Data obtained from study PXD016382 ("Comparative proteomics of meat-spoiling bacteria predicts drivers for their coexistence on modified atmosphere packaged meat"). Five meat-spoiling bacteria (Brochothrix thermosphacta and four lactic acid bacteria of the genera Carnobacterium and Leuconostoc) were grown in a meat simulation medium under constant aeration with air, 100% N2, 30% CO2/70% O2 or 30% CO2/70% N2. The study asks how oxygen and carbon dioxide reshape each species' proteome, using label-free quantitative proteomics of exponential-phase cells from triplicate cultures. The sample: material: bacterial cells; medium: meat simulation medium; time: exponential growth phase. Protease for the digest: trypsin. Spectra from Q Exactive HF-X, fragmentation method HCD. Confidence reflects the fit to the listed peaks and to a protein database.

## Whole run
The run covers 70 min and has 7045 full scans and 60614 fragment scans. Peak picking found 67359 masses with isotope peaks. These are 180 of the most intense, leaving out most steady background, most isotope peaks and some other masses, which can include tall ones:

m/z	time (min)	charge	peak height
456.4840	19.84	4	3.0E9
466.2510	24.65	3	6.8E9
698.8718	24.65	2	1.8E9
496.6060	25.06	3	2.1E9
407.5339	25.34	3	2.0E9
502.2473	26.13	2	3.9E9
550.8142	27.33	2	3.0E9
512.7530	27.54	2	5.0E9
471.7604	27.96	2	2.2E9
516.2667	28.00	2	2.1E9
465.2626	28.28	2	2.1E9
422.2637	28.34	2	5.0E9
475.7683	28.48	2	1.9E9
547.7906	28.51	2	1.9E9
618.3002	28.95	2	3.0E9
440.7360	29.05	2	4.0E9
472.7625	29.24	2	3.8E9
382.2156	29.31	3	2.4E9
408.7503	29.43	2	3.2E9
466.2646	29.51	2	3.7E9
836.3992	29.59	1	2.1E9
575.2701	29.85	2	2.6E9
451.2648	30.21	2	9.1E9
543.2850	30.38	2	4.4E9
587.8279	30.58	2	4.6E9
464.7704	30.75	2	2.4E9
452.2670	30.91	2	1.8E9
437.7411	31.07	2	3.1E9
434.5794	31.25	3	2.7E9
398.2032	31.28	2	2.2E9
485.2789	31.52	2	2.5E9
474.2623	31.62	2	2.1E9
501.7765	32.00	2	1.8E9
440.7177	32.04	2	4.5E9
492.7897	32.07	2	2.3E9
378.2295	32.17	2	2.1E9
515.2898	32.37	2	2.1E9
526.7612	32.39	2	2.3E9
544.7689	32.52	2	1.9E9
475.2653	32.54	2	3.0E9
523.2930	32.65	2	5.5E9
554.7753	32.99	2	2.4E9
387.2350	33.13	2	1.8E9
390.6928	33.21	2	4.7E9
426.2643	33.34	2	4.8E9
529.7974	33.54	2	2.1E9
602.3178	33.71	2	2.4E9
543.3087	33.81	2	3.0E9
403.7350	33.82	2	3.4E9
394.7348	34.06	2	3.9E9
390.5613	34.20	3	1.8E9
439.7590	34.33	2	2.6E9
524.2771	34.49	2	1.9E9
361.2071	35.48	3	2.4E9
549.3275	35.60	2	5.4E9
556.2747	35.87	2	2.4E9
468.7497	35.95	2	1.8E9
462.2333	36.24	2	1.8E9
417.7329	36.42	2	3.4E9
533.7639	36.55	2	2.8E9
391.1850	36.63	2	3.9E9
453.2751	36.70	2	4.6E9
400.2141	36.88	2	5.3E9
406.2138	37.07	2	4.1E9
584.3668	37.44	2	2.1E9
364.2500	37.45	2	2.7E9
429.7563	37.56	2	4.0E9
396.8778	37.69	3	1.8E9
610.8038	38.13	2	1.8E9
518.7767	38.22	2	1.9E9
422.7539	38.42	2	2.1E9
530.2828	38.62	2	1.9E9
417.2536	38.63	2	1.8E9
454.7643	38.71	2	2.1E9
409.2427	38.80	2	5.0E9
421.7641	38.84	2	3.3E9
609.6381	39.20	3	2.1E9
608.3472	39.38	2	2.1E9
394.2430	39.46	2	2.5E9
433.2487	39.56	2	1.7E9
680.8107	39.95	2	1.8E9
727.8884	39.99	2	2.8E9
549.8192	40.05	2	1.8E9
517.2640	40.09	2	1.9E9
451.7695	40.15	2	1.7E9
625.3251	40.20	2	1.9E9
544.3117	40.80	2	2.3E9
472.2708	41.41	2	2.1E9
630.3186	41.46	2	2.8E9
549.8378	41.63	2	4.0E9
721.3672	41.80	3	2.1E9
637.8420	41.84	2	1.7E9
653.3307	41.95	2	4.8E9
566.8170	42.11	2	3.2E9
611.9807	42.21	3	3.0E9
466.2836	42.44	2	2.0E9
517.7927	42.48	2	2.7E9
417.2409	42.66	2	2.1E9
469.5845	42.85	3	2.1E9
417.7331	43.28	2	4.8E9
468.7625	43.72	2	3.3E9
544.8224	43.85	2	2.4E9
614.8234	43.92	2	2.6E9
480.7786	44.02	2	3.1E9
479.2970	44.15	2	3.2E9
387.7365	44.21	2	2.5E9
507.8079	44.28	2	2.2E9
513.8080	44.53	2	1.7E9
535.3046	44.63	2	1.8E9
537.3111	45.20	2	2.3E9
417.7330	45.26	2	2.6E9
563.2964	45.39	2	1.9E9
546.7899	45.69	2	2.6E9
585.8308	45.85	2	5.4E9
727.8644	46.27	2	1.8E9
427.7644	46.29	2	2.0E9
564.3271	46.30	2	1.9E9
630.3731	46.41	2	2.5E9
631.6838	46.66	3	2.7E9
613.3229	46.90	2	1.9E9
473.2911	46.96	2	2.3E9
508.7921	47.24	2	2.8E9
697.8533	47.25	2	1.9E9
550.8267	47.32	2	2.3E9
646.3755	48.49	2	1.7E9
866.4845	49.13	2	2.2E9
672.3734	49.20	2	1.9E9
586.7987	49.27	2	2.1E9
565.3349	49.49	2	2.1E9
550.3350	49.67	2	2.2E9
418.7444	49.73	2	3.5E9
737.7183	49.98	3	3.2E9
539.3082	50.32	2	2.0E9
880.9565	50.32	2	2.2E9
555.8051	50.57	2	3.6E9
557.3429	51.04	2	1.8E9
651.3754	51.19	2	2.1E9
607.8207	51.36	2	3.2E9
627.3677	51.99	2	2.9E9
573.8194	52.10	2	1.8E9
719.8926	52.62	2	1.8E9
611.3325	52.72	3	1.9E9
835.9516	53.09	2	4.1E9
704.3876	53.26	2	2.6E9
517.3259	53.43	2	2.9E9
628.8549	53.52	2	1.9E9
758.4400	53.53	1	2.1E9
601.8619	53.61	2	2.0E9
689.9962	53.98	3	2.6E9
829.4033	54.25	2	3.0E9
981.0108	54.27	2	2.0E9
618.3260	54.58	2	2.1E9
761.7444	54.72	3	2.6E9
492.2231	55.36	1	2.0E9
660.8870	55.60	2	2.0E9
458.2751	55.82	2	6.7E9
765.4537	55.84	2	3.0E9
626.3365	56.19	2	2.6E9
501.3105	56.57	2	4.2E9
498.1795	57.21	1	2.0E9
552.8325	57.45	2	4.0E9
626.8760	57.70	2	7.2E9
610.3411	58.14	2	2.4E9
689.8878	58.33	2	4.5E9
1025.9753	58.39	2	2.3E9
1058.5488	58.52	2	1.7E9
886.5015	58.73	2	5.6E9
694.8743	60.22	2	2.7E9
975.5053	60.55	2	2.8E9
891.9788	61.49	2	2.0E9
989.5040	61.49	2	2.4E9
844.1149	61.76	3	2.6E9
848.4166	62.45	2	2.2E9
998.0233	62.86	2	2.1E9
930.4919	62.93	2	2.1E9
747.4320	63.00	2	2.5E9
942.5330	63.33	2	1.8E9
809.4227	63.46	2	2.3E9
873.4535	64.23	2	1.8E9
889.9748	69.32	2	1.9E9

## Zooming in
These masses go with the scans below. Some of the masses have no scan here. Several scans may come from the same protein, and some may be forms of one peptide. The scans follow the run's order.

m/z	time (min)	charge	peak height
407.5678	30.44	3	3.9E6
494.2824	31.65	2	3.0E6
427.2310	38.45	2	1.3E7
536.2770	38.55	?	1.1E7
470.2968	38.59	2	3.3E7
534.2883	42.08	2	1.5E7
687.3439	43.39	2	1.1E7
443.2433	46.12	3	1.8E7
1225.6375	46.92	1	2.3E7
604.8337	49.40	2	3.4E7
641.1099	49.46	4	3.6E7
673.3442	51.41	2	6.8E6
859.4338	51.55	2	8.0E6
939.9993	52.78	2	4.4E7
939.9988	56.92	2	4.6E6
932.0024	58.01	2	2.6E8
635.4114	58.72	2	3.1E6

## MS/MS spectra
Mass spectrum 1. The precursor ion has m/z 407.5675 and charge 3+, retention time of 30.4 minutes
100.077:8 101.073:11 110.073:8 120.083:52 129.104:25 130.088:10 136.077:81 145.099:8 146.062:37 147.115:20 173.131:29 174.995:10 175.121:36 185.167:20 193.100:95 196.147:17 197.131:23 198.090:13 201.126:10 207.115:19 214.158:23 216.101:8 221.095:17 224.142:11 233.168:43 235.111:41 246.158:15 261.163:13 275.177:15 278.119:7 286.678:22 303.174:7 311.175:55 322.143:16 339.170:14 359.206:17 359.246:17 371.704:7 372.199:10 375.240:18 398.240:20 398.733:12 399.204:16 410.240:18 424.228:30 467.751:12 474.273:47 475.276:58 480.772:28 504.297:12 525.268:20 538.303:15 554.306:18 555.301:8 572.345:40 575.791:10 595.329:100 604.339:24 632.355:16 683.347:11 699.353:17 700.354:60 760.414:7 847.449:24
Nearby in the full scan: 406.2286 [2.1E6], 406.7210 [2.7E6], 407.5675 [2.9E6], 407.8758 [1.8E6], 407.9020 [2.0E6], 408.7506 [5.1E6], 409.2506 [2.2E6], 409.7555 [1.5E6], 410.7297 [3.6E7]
Ions assigned: 175.121 = y1 +R, 504.297 = y4 +SNK, 632.355 = y5 +Q, 760.414 = y6 +Q, 847.449 = y7 +S, 424.228 = y7++, 480.772 = y8++ +L, 554.306 = y9++ +F, 261.163 = b2 +IF, 371.704 = y6-H2O++, 372.199 = y6-NH3++, 233.168 = a2, 101.073 = imm(Q), 120.083 = imm(F)
Possible identities:
#1 IFLSQQSNKR	0.99
From: Rrf2 family transcriptional regulator (C122C_1666, A0A9Q3SYV8)

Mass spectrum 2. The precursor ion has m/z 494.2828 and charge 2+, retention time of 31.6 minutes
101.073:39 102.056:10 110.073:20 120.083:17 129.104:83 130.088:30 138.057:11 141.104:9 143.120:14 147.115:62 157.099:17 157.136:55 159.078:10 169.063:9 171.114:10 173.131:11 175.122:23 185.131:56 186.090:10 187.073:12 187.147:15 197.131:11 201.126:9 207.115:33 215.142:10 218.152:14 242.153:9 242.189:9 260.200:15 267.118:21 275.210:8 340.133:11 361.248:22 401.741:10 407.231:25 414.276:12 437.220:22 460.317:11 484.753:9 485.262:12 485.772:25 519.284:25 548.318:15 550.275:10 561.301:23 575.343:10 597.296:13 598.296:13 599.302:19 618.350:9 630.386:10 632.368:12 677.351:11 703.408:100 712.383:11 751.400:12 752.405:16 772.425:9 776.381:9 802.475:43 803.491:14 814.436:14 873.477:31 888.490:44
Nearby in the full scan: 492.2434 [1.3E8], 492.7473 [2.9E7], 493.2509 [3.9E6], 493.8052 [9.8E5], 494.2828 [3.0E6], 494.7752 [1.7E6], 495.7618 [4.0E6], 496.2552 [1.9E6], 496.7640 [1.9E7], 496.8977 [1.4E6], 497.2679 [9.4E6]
Ions assigned: 147.115 = y1 +K, 260.200 = y2 +I, 361.248 = y3 +T, 460.317 = y4 +V, 575.343 = y5 +D, 703.408 = y7 +GA, 888.490 = y9 +GQ, 157.099 = b2 +VG, 130.088 = y1-NH3, 242.189 = y2-H2O, 814.436 = y8-NH3, 407.231 = y8-H2O++, 129.104 = a2, 485.772 = prec-NH3++, 101.073 = imm(Q)
Possible identities:
#1 VGQGADVTIK	0.99
From: Phosphocarrier protein HPr (C122C_1482, A0A9Q3SU23)

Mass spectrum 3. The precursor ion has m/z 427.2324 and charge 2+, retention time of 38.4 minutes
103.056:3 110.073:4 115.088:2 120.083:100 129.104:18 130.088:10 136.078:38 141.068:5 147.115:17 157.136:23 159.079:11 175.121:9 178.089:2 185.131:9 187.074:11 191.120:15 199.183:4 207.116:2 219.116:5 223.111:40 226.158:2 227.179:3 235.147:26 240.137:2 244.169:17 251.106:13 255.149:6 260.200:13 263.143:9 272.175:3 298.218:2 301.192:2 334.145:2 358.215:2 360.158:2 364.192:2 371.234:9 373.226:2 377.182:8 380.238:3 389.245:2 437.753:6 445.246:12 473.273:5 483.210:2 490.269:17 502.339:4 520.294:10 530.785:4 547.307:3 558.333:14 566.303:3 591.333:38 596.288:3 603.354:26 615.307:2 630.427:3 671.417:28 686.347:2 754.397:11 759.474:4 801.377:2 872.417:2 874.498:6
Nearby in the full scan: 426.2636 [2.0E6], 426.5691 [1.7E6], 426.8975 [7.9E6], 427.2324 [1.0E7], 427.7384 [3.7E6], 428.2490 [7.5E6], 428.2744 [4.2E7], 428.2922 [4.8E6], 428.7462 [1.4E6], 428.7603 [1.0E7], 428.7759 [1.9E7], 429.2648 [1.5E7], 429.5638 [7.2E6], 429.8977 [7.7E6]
Ions assigned: 175.121 = y1 +R, 377.182 = y3 +SD, 490.269 = y4 +L, 603.354 = y5 +L, 251.106 = b2 +SY, 364.192 = b3 +L, 360.158 = y3-NH3, 223.111 = a2, 136.078 = imm(Y)
Possible identities:
#1 SYLLSDR	0.90
From: Rrf2 family transcriptional regulator (C122C_1666, A0A9Q3SYV8)
Probably co-isolated: FADANEKLEIK, 3+, precursor 426.57. Ions: 147.115 = y1, 219.116 = b2, 260.200 = y2, 334.145 = b3, 389.245 = y3, 630.427 = y5, 759.474 = y6

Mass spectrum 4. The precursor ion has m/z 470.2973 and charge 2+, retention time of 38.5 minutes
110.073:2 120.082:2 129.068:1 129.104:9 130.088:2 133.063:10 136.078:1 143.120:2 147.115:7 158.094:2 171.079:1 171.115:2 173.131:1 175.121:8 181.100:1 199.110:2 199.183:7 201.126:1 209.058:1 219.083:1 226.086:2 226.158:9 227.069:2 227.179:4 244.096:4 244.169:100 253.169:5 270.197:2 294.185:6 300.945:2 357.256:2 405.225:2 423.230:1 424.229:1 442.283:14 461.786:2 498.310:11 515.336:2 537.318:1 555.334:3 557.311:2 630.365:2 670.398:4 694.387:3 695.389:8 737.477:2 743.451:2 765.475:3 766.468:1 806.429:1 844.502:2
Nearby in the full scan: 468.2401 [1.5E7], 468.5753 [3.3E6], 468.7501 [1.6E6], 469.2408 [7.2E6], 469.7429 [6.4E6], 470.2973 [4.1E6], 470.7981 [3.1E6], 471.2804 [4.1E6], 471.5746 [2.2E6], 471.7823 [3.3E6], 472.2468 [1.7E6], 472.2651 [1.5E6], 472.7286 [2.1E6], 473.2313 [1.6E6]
Ions assigned: 175.121 = y1 +R, 442.283 = y4 +GPL, 557.311 = y5 +D, 670.398 = y6 +I, 270.197 = b2 +LR, 498.310 = b4 +ID, 555.334 = b5 +G, 765.475 = b7 +PL, 158.094 = y1-NH3, 253.169 = b2-NH3, 537.318 = b5-H2O, 737.477 = a7, 461.786 = prec-NH3++
Possible identities:
#1 LRIDGPLR	0.99
From: Cytochrome d ubiquinol oxidase subunit II (cydB, A0A9Q3SUX3)

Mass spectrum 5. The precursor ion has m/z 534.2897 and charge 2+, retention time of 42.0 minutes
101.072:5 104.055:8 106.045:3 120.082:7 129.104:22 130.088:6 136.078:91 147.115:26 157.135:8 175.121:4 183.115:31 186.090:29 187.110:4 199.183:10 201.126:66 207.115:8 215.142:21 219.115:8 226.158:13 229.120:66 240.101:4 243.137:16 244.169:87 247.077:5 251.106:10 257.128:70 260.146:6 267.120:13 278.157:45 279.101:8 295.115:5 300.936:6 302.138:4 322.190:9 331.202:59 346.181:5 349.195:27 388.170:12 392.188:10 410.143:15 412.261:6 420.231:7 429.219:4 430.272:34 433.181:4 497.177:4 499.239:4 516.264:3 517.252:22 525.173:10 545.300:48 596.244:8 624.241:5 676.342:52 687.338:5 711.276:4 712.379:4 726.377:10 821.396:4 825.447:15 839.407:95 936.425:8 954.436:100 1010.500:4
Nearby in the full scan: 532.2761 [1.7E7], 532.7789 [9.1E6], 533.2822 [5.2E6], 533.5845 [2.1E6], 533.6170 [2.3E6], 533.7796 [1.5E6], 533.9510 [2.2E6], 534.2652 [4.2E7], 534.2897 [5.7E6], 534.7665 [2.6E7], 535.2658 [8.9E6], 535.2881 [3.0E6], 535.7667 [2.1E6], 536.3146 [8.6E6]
Ions assigned: 147.115 = y1 +K, 726.377 = y6, 825.447 = y7 +V, 243.137 = b2 +LE, 130.088 = y1-NH3, 215.142 = a2, 136.078 = imm(Y)
Possible identities:
#1 LEVSESYLK	0.85
From: Rrf2 family transcriptional regulator (C122C_1666, A0A9Q3SYV8)

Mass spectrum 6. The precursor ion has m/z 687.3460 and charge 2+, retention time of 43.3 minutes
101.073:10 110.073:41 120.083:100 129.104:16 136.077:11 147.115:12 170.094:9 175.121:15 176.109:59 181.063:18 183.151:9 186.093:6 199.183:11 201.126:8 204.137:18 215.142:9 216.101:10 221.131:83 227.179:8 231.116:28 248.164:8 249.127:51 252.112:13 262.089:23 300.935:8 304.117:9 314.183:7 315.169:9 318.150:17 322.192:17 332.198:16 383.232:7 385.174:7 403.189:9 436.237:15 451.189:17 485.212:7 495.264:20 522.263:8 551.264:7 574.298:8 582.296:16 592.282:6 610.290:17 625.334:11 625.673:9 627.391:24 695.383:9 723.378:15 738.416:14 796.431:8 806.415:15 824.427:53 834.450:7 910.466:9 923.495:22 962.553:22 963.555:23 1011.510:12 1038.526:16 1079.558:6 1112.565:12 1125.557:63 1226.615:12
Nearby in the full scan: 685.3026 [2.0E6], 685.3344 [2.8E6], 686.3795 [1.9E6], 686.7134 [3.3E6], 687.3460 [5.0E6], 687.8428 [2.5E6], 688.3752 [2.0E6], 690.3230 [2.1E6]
Ions assigned: 147.115 = y1 +K, 204.137 = y2 +G, 332.198 = y3 +Q, 495.264 = y4 +Y, 610.290 = y5 +S[Formyl], 723.378 = y6 +L, 824.427 = y7 +T, 923.495 = y8 +V, 1038.526 = y9 +D, 1125.557 = y10 +S, 1226.615 = y11 +T, 249.127 = b2 +FT, 451.189 = b4 +SD, 129.104 = y1-H2O, 315.169 = y3-NH3, 592.282 = y5-H2O, 806.415 = y7-H2O, 231.116 = b2-H2O, 318.150 = b3-H2O, 221.131 = a2, 201.126 = internal VT, 215.142 = internal TL, 304.117 = internal TSD, 403.189 = internal TSDV, 101.073 = imm(Q), 120.083 = imm(F), 136.077 = imm(Y)
Possible identities:
#1 FTSDVTLS[Formyl]YQGK	0.85
From: Phosphocarrier protein HPr (C122C_1482, A0A9Q3SU23)

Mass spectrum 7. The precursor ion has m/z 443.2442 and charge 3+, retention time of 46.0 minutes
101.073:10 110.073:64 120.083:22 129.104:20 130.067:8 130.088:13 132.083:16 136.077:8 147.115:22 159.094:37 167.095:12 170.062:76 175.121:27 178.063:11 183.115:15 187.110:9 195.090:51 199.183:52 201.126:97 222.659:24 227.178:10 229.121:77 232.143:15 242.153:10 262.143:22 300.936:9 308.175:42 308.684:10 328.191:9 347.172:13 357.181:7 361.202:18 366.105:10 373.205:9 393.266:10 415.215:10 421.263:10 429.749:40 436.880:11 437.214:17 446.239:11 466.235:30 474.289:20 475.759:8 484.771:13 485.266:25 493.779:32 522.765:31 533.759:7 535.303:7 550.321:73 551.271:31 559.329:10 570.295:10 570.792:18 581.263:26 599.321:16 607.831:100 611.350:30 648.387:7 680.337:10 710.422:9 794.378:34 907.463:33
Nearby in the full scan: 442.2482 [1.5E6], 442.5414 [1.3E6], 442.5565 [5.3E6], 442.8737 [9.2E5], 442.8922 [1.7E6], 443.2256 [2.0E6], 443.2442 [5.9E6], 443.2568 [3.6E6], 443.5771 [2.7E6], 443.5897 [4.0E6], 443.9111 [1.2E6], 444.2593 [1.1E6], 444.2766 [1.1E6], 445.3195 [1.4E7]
Ions assigned: 147.115 = y1 +K, 262.143 = y2 +D, 466.235 = y4 +GF, 581.263 = y5 +D, 680.337 = y6 +V, 794.378 = y7 +N, 907.463 = y8 +I, 522.765 = y9++ +H, 551.271 = y10++ +G, 227.178 = b2 +LL, 421.263 = b4 +GH, 648.387 = b6 +IN, 129.104 = y1-H2O, 130.088 = y1-NH3, 199.183 = a2, 393.266 = a4, 308.175 = internal LGH, 110.073 = imm(H), 120.083 = imm(F)
Possible identities:
#1 LLGHINVDGFDK	0.99
From: Rrf2 family transcriptional regulator (C122C_1666, A0A9Q3SYV8)

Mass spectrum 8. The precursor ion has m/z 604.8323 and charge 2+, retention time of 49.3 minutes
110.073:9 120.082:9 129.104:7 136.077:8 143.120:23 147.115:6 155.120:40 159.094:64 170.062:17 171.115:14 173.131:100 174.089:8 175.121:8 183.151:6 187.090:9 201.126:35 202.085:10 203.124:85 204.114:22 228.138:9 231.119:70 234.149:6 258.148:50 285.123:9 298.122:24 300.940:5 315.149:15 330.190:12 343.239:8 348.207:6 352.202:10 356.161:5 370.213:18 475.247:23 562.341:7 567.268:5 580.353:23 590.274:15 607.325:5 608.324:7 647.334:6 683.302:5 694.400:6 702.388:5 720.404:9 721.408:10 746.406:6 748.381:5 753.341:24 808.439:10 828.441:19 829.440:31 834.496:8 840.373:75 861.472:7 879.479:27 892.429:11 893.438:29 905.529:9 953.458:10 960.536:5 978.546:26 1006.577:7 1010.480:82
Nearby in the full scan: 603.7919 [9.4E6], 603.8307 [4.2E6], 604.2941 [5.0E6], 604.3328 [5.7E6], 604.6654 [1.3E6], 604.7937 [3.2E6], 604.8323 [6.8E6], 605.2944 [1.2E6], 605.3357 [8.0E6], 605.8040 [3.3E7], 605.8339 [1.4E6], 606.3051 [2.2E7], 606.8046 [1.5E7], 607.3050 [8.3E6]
Ions assigned: 370.213 = y3 +HTL, 580.353 = y5 +PL, 694.400 = y6 +N, 808.439 = y7 +N, 879.479 = y8 +A, 978.546 = y9 +V, 231.119 = b2 +VM, 330.190 = b3 +V, 352.202 = y3-H2O, 562.341 = y5-H2O, 861.472 = y8-H2O, 960.536 = y9-H2O, 203.124 = a2, 348.207 = internal PLH, 110.073 = imm(H)
Possible identities:
#1 VMVANNPLHTL	0.99
From: Cytochrome d ubiquinol oxidase subunit II (cydB, A0A9Q3SUX3)

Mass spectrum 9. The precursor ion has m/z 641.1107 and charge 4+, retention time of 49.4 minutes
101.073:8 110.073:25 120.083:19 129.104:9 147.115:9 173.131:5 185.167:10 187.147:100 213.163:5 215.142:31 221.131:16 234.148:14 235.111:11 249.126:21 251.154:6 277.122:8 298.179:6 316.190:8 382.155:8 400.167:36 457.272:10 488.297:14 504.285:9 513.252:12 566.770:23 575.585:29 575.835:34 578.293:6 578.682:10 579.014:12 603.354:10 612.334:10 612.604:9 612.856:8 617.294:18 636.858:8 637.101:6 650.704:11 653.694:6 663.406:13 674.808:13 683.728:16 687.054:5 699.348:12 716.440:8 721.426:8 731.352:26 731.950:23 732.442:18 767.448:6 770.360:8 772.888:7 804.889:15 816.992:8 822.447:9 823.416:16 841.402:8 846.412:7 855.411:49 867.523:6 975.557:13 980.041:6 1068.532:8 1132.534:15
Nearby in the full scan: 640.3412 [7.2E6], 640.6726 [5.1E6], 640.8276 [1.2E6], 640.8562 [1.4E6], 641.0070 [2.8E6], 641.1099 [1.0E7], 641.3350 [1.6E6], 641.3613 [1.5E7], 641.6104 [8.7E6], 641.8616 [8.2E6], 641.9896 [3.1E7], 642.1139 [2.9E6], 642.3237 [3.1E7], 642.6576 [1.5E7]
Ions assigned: none made
Possible identities: unassigned

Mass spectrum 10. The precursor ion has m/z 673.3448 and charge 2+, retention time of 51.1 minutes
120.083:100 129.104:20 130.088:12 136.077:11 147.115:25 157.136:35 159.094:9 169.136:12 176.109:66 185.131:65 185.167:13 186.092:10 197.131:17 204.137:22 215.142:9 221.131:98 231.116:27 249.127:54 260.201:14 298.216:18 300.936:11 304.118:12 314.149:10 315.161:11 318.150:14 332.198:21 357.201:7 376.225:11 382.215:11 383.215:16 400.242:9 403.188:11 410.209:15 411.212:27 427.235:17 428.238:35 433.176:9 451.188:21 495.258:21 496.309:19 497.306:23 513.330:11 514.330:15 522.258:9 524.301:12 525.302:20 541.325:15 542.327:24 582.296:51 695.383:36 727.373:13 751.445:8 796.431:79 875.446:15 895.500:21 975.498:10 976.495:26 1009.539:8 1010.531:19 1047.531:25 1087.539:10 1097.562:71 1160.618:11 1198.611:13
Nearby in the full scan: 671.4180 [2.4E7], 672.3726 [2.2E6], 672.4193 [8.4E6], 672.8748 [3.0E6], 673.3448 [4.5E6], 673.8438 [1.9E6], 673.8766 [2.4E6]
Relative to scan 6, the neutral mass is about 28.00 Da lighter. The peaks in common include that scan's b2, b4, y1, y2, y3 and y4. Shifted by that mass: scan 6's y5 to 582.296, y6 to 695.383, y7 to 796.431, y8 to 895.500, y9 to 1010.531.
Ions assigned: 147.115 = y1 +K, 204.137 = y2 +G, 332.198 = y3 +Q, 495.258 = y4 +Y, 582.296 = y5 +S, 695.383 = y6 +L, 796.431 = y7 +T, 895.500 = y8 +V, 1010.531 = y9 +D, 1097.562 = y10 +S, 1198.611 = y11 +T, 249.127 = b2 +FT, 451.188 = b4 +SD, 129.104 = y1-H2O, 130.088 = y1-NH3, 231.116 = b2-H2O, 318.150 = b3-H2O, 433.176 = b4-H2O, 221.131 = a2, 197.131 = internal TL-H2O, 215.142 = internal TL, 304.118 = internal TSD, 403.188 = internal TSDV, 120.083 = imm(F), 136.077 = imm(Y)
Possible identities:
#1 FTSDVTLSYQGK	0.99
From: Phosphocarrier protein HPr (C122C_1482, A0A9Q3SU23)
Probably co-isolated: IALATFSTYTQK, 2+, precursor 672.37. Ions: 185.131 = b2, 298.216 = b3, 376.225 = y3, 727.373 = y6, 975.498 = y8

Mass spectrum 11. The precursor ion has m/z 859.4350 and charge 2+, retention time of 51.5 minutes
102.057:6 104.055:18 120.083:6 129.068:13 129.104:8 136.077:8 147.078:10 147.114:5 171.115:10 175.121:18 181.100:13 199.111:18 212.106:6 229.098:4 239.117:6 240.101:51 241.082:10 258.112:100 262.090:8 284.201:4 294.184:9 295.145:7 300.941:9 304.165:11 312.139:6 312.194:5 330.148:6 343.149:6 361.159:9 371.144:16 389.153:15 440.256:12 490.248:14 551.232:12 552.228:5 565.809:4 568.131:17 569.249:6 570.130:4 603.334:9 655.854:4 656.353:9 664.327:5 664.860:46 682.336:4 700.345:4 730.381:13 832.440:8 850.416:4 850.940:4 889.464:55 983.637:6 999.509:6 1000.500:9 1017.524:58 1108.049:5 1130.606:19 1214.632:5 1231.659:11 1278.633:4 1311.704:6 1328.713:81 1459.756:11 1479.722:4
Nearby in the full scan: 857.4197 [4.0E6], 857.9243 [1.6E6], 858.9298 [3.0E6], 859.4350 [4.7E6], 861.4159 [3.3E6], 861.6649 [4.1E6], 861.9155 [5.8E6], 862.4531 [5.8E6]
Ions assigned: 175.121 = y1 +R, 304.165 = y2 +E, 490.248 = y3 +W, 603.334 = y4 +L, 832.440 = y6 +TQ, 889.464 = y7 +G, 1017.524 = y8 +Q, 1130.606 = y9 +I, 565.809 = y9++, 1231.659 = y10 +T, 1328.713 = y11 +P, 664.860 = y11++, 1459.756 = y12 +M, 730.381 = y12++, 258.112 = b2 +EQ, 389.153 = b3 +M, 700.345 = b6 +PTI, 999.509 = y8-H2O, 1000.500 = y8-NH3, 1214.632 = y10-NH3, 655.854 = y11-H2O++, 656.353 = y11-NH3++, 240.101 = b2-H2O, 241.082 = b2-NH3, 371.144 = b3-H2O, 569.249 = b5-H2O, 682.336 = b6-H2O, 102.057 = a1, 361.159 = a3, 850.416 = prec-NH3++, 171.115 = internal PT-CO, 181.100 = internal PT-H2O, 199.111 = internal PT, 294.184 = internal PTI-H2O, 312.194 = internal PTI, 440.256 = internal PTIQ, 104.055 = imm(M)
Possible identities:
#1 EQMPTIQGTQLWER at M+1	0.99
From: Cytochrome d ubiquinol oxidase subunit II (cydB, A0A9Q3SUX3)

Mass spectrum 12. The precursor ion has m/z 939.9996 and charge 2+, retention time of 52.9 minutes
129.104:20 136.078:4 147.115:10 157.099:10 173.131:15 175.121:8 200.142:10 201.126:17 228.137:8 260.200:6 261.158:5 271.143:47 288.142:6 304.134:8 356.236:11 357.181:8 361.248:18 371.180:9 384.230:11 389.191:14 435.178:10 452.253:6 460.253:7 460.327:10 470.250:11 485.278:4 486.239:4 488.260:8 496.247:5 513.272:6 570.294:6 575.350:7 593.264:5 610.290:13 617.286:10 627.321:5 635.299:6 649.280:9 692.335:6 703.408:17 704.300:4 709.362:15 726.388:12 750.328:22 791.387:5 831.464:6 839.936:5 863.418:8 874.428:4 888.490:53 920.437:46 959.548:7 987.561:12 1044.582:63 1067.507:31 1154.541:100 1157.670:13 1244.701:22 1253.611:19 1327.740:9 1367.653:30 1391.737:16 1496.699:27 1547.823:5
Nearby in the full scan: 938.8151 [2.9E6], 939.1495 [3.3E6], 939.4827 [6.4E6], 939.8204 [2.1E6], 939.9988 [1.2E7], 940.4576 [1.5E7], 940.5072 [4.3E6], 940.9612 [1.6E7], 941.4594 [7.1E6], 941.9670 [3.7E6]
Against scan 2, this peptide measures about 891.43 Da heavier. The peaks in common include that scan's y1, y2, y3, y5, y7 and y9.
Ions assigned: 147.115 = y1 +K, 260.200 = y2 +I, 361.248 = y3 +T, 575.350 = y5 +DV, 703.408 = y7 +GA, 831.464 = y8 +Q, 888.490 = y9 +G, 987.561 = y10 +V, 1044.582 = y11 +G, 1157.670 = y12 +L, 1244.701 = y13 +S, 1391.737 = y14 +M[Oxidation], 1547.823 = y16 +GV, 839.936 = y17++ +M, 201.126 = b2 +SI, 389.191 = b4 +MG, 488.260 = b5 +V, 635.299 = b6 +M[Oxidation], 129.104 = y1-H2O, 485.278 = y10-H2O++, 1327.740 = y14-CH4SO, 371.180 = b4-H2O, 470.250 = b5-H2O, 617.286 = b6-H2O, 874.428 = b9-H2O, 173.131 = a2, 288.142 = internal MGV, 304.134 = internal GVM[Oxidation], 435.178 = internal MGVM[Oxidation]
Possible identities:
#1 SIMGVM[Oxidation]SLGVGQGADVTIK	0.99
From: Phosphocarrier protein HPr (C122C_1482, A0A9Q3SU23)

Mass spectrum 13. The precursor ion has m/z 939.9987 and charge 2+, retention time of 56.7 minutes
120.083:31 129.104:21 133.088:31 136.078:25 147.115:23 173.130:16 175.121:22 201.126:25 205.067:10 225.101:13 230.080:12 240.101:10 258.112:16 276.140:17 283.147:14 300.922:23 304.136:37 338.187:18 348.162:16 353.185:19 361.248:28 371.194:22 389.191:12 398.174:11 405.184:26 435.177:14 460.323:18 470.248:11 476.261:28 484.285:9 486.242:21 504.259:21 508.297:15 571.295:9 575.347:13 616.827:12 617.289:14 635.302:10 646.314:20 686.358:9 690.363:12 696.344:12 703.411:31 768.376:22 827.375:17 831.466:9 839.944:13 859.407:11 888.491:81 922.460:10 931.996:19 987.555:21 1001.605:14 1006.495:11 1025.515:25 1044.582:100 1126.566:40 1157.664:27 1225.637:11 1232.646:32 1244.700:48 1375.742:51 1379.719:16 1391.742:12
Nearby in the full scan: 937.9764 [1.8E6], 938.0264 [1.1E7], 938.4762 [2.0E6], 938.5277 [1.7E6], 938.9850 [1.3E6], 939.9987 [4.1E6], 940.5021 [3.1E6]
Same precursor as scan 12, but 4 min later. A modification may sit on another residue here, which would move the fragments between the two sites. Shared peaks include scan 12's y7, y8, y9, y10, y11, y12, y13 and y17++.
Ions assigned: 147.115 = y1 +K, 361.248 = y3 +TI, 460.323 = y4 +V, 575.347 = y5 +D, 703.411 = y7 +GA, 831.466 = y8 +Q, 888.491 = y9 +G, 987.555 = y10 +V, 1044.582 = y11 +G, 1157.664 = y12 +L, 1244.700 = y13 +S, 1375.742 = y14 +M, 839.944 = y17++ +M[Oxidation]GV, 201.126 = b2 +SI, 348.162 = b3 +M[Oxidation], 405.184 = b4 +G, 504.259 = b5 +V, 635.302 = b6 +M, 129.104 = y1-H2O, 486.242 = b5-H2O, 571.295 = b6-CH4SO, 617.289 = b6-H2O, 173.130 = a2, 476.261 = a5, 205.067 = internal M[Oxidation]G, 304.136 = internal M[Oxidation]GV, 389.191 = internal MSLG, 435.177 = internal M[Oxidation]GVM
Possible identities:
#1 SIM[Oxidation]GVMSLGVGQGADVTIK	0.99
From: Phosphocarrier protein HPr (C122C_1482, A0A9Q3SU23)

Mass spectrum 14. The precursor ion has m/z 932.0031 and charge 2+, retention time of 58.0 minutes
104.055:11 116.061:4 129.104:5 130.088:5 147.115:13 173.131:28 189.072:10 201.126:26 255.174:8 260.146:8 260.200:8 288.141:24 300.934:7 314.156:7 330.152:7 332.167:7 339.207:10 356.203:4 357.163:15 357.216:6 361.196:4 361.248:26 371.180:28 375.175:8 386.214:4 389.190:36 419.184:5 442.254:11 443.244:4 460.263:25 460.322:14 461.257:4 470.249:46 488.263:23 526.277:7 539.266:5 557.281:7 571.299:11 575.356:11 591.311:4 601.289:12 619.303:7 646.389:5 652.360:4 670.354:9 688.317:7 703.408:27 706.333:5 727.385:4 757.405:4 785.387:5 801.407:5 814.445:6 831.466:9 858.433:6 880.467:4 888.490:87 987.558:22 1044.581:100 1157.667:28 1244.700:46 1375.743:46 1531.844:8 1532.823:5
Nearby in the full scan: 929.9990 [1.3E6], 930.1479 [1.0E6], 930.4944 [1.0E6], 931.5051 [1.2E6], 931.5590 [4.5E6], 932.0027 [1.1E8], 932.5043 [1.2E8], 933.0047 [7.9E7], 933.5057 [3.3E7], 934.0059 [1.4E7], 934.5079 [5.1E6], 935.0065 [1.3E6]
Against scan 13, this peptide measures about 15.99 Da lighter. Recurring here: that scan's y7, y8, y9, y10, y11, y12, y13 and y14. Shifted by that mass: that scan's b3 to 332.167, b4 to 389.190, b5 to 488.263, b6 to 619.303.
Ions assigned: 147.115 = y1 +K, 260.200 = y2 +I, 361.248 = y3 +T, 460.322 = y4 +V, 646.389 = y6 +AD, 703.408 = y7 +G, 831.466 = y8 +Q, 888.490 = y9 +G, 987.558 = y10 +V, 1044.581 = y11 +G, 1157.667 = y12 +L, 1244.700 = y13 +S, 1375.743 = y14 +M, 1531.844 = y16 +GV, 201.126 = b2 +SI, 332.167 = b3 +M, 389.190 = b4 +G, 488.263 = b5 +V, 619.303 = b6 +M, 706.333 = b7 +S, 129.104 = y1-H2O, 130.088 = y1-NH3, 814.445 = y8-NH3, 314.156 = b3-H2O, 371.180 = b4-H2O, 470.249 = b5-H2O, 601.289 = b6-H2O, 801.407 = b8-H2O, 858.433 = b9-H2O, 173.131 = a2, 361.196 = a4, 460.263 = a5, 591.311 = a6, 189.072 = internal MG, 288.141 = internal MGV, 357.216 = internal SLGV, 375.175 = internal GVMS, 419.184 = internal MGVM, 104.055 = imm(M)
Possible identities:
#1 SIMGVMSLGVGQGADVTIK	0.99
From: Phosphocarrier protein HPr (C122C_1482, A0A9Q3SU23)

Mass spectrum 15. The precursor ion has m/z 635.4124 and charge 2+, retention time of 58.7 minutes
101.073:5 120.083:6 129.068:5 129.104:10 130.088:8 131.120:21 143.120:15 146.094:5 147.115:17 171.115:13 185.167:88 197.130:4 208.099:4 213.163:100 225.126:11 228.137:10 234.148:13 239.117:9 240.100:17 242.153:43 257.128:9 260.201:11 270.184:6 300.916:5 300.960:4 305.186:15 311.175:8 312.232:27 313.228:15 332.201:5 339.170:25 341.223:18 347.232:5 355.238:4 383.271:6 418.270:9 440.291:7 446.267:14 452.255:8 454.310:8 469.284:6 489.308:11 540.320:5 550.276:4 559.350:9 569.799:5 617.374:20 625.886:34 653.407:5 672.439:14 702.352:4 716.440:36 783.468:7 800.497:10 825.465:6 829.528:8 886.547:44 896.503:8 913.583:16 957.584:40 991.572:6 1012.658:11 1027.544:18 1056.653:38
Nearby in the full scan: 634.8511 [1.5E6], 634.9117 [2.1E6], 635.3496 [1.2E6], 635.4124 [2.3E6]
Ions assigned: 147.115 = y1 +K, 234.148 = y2 +S, 305.186 = y3 +A, 418.270 = y4 +I, 489.308 = y5 +A, 617.374 = y6 +Q, 716.440 = y7 +V, 829.528 = y8 +I, 886.547 = y9 +G, 957.584 = y10 +A, 1056.653 = y11 +V, 213.163 = b2 +LV, 312.232 = b3 +V, 383.271 = b4 +A, 440.291 = b5 +G, 129.104 = y1-H2O, 130.088 = y1-NH3, 185.167 = a2, 129.068 = internal AG, 143.120 = internal VA-CO, 171.115 = internal VA, 228.137 = internal VQ, 242.153 = internal AGI, 270.184 = internal VVA, 341.223 = internal IVQ, 101.073 = imm(Q)
Possible identities:
#1 LVVAGIVQAIASK at M+1	0.99
From: Rrf2 family transcriptional regulator (C122C_1666, A0A9Q3SYV8)

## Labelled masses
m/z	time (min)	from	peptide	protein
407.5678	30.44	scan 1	IFLSQQSNKR	Rrf2 family transcriptional regulator (A0A9Q3SYV8)
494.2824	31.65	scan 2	VGQGADVTIK	Phosphocarrier protein HPr (A0A9Q3SU23)
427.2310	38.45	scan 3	SYLLSDR	Rrf2 family transcriptional regulator (A0A9Q3SYV8)
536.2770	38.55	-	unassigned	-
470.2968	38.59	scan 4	LRIDGPLR	cydB
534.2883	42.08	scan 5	LEVSESYLK	Rrf2 family transcriptional regulator (A0A9Q3SYV8)
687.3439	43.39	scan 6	FTSDVTLS[Formyl]YQGK	Phosphocarrier protein HPr (A0A9Q3SU23)
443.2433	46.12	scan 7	LLGHINVDGFDK	Rrf2 family transcriptional regulator (A0A9Q3SYV8)
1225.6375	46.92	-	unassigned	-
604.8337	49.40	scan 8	VMVANNPLHTL	cydB
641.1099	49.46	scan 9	unassigned	-
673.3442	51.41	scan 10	FTSDVTLSYQGK	Phosphocarrier protein HPr (A0A9Q3SU23)
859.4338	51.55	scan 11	EQMPTIQGTQLWER at M+1	cydB
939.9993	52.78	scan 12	SIMGVM[Oxidation]SLGVGQGADVTIK	Phosphocarrier protein HPr (A0A9Q3SU23)
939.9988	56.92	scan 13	SIM[Oxidation]GVMSLGVGQGADVTIK	Phosphocarrier protein HPr (A0A9Q3SU23)
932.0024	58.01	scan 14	SIMGVMSLGVGQGADVTIK	Phosphocarrier protein HPr (A0A9Q3SU23)
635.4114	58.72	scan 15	LVVAGIVQAIASK at M+1	Rrf2 family transcriptional regulator (A0A9Q3SYV8)

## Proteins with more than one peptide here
- Scans 1, 3, 5, 7 and 15: 5 peptides of Rrf2 family transcriptional regulator (C122C_1666, A0A9Q3SYV8). These scans cover residues 28-43, 49-61, 99-108 and 146-157 of its 168 residues.
- Scans 2, 6, 10, 12, 13 and 14: 3 peptides of Phosphocarrier protein HPr (C122C_1482, A0A9Q3SU23). These scans cover residues 30-41 and 47-65 of its 89 residues.
- Scans 4, 8 and 11: 3 peptides of Cytochrome d ubiquinol oxidase subunit II (cydB, A0A9Q3SUX3). These scans cover residues 105-118, 183-190 and 279-289 of its 337 residues.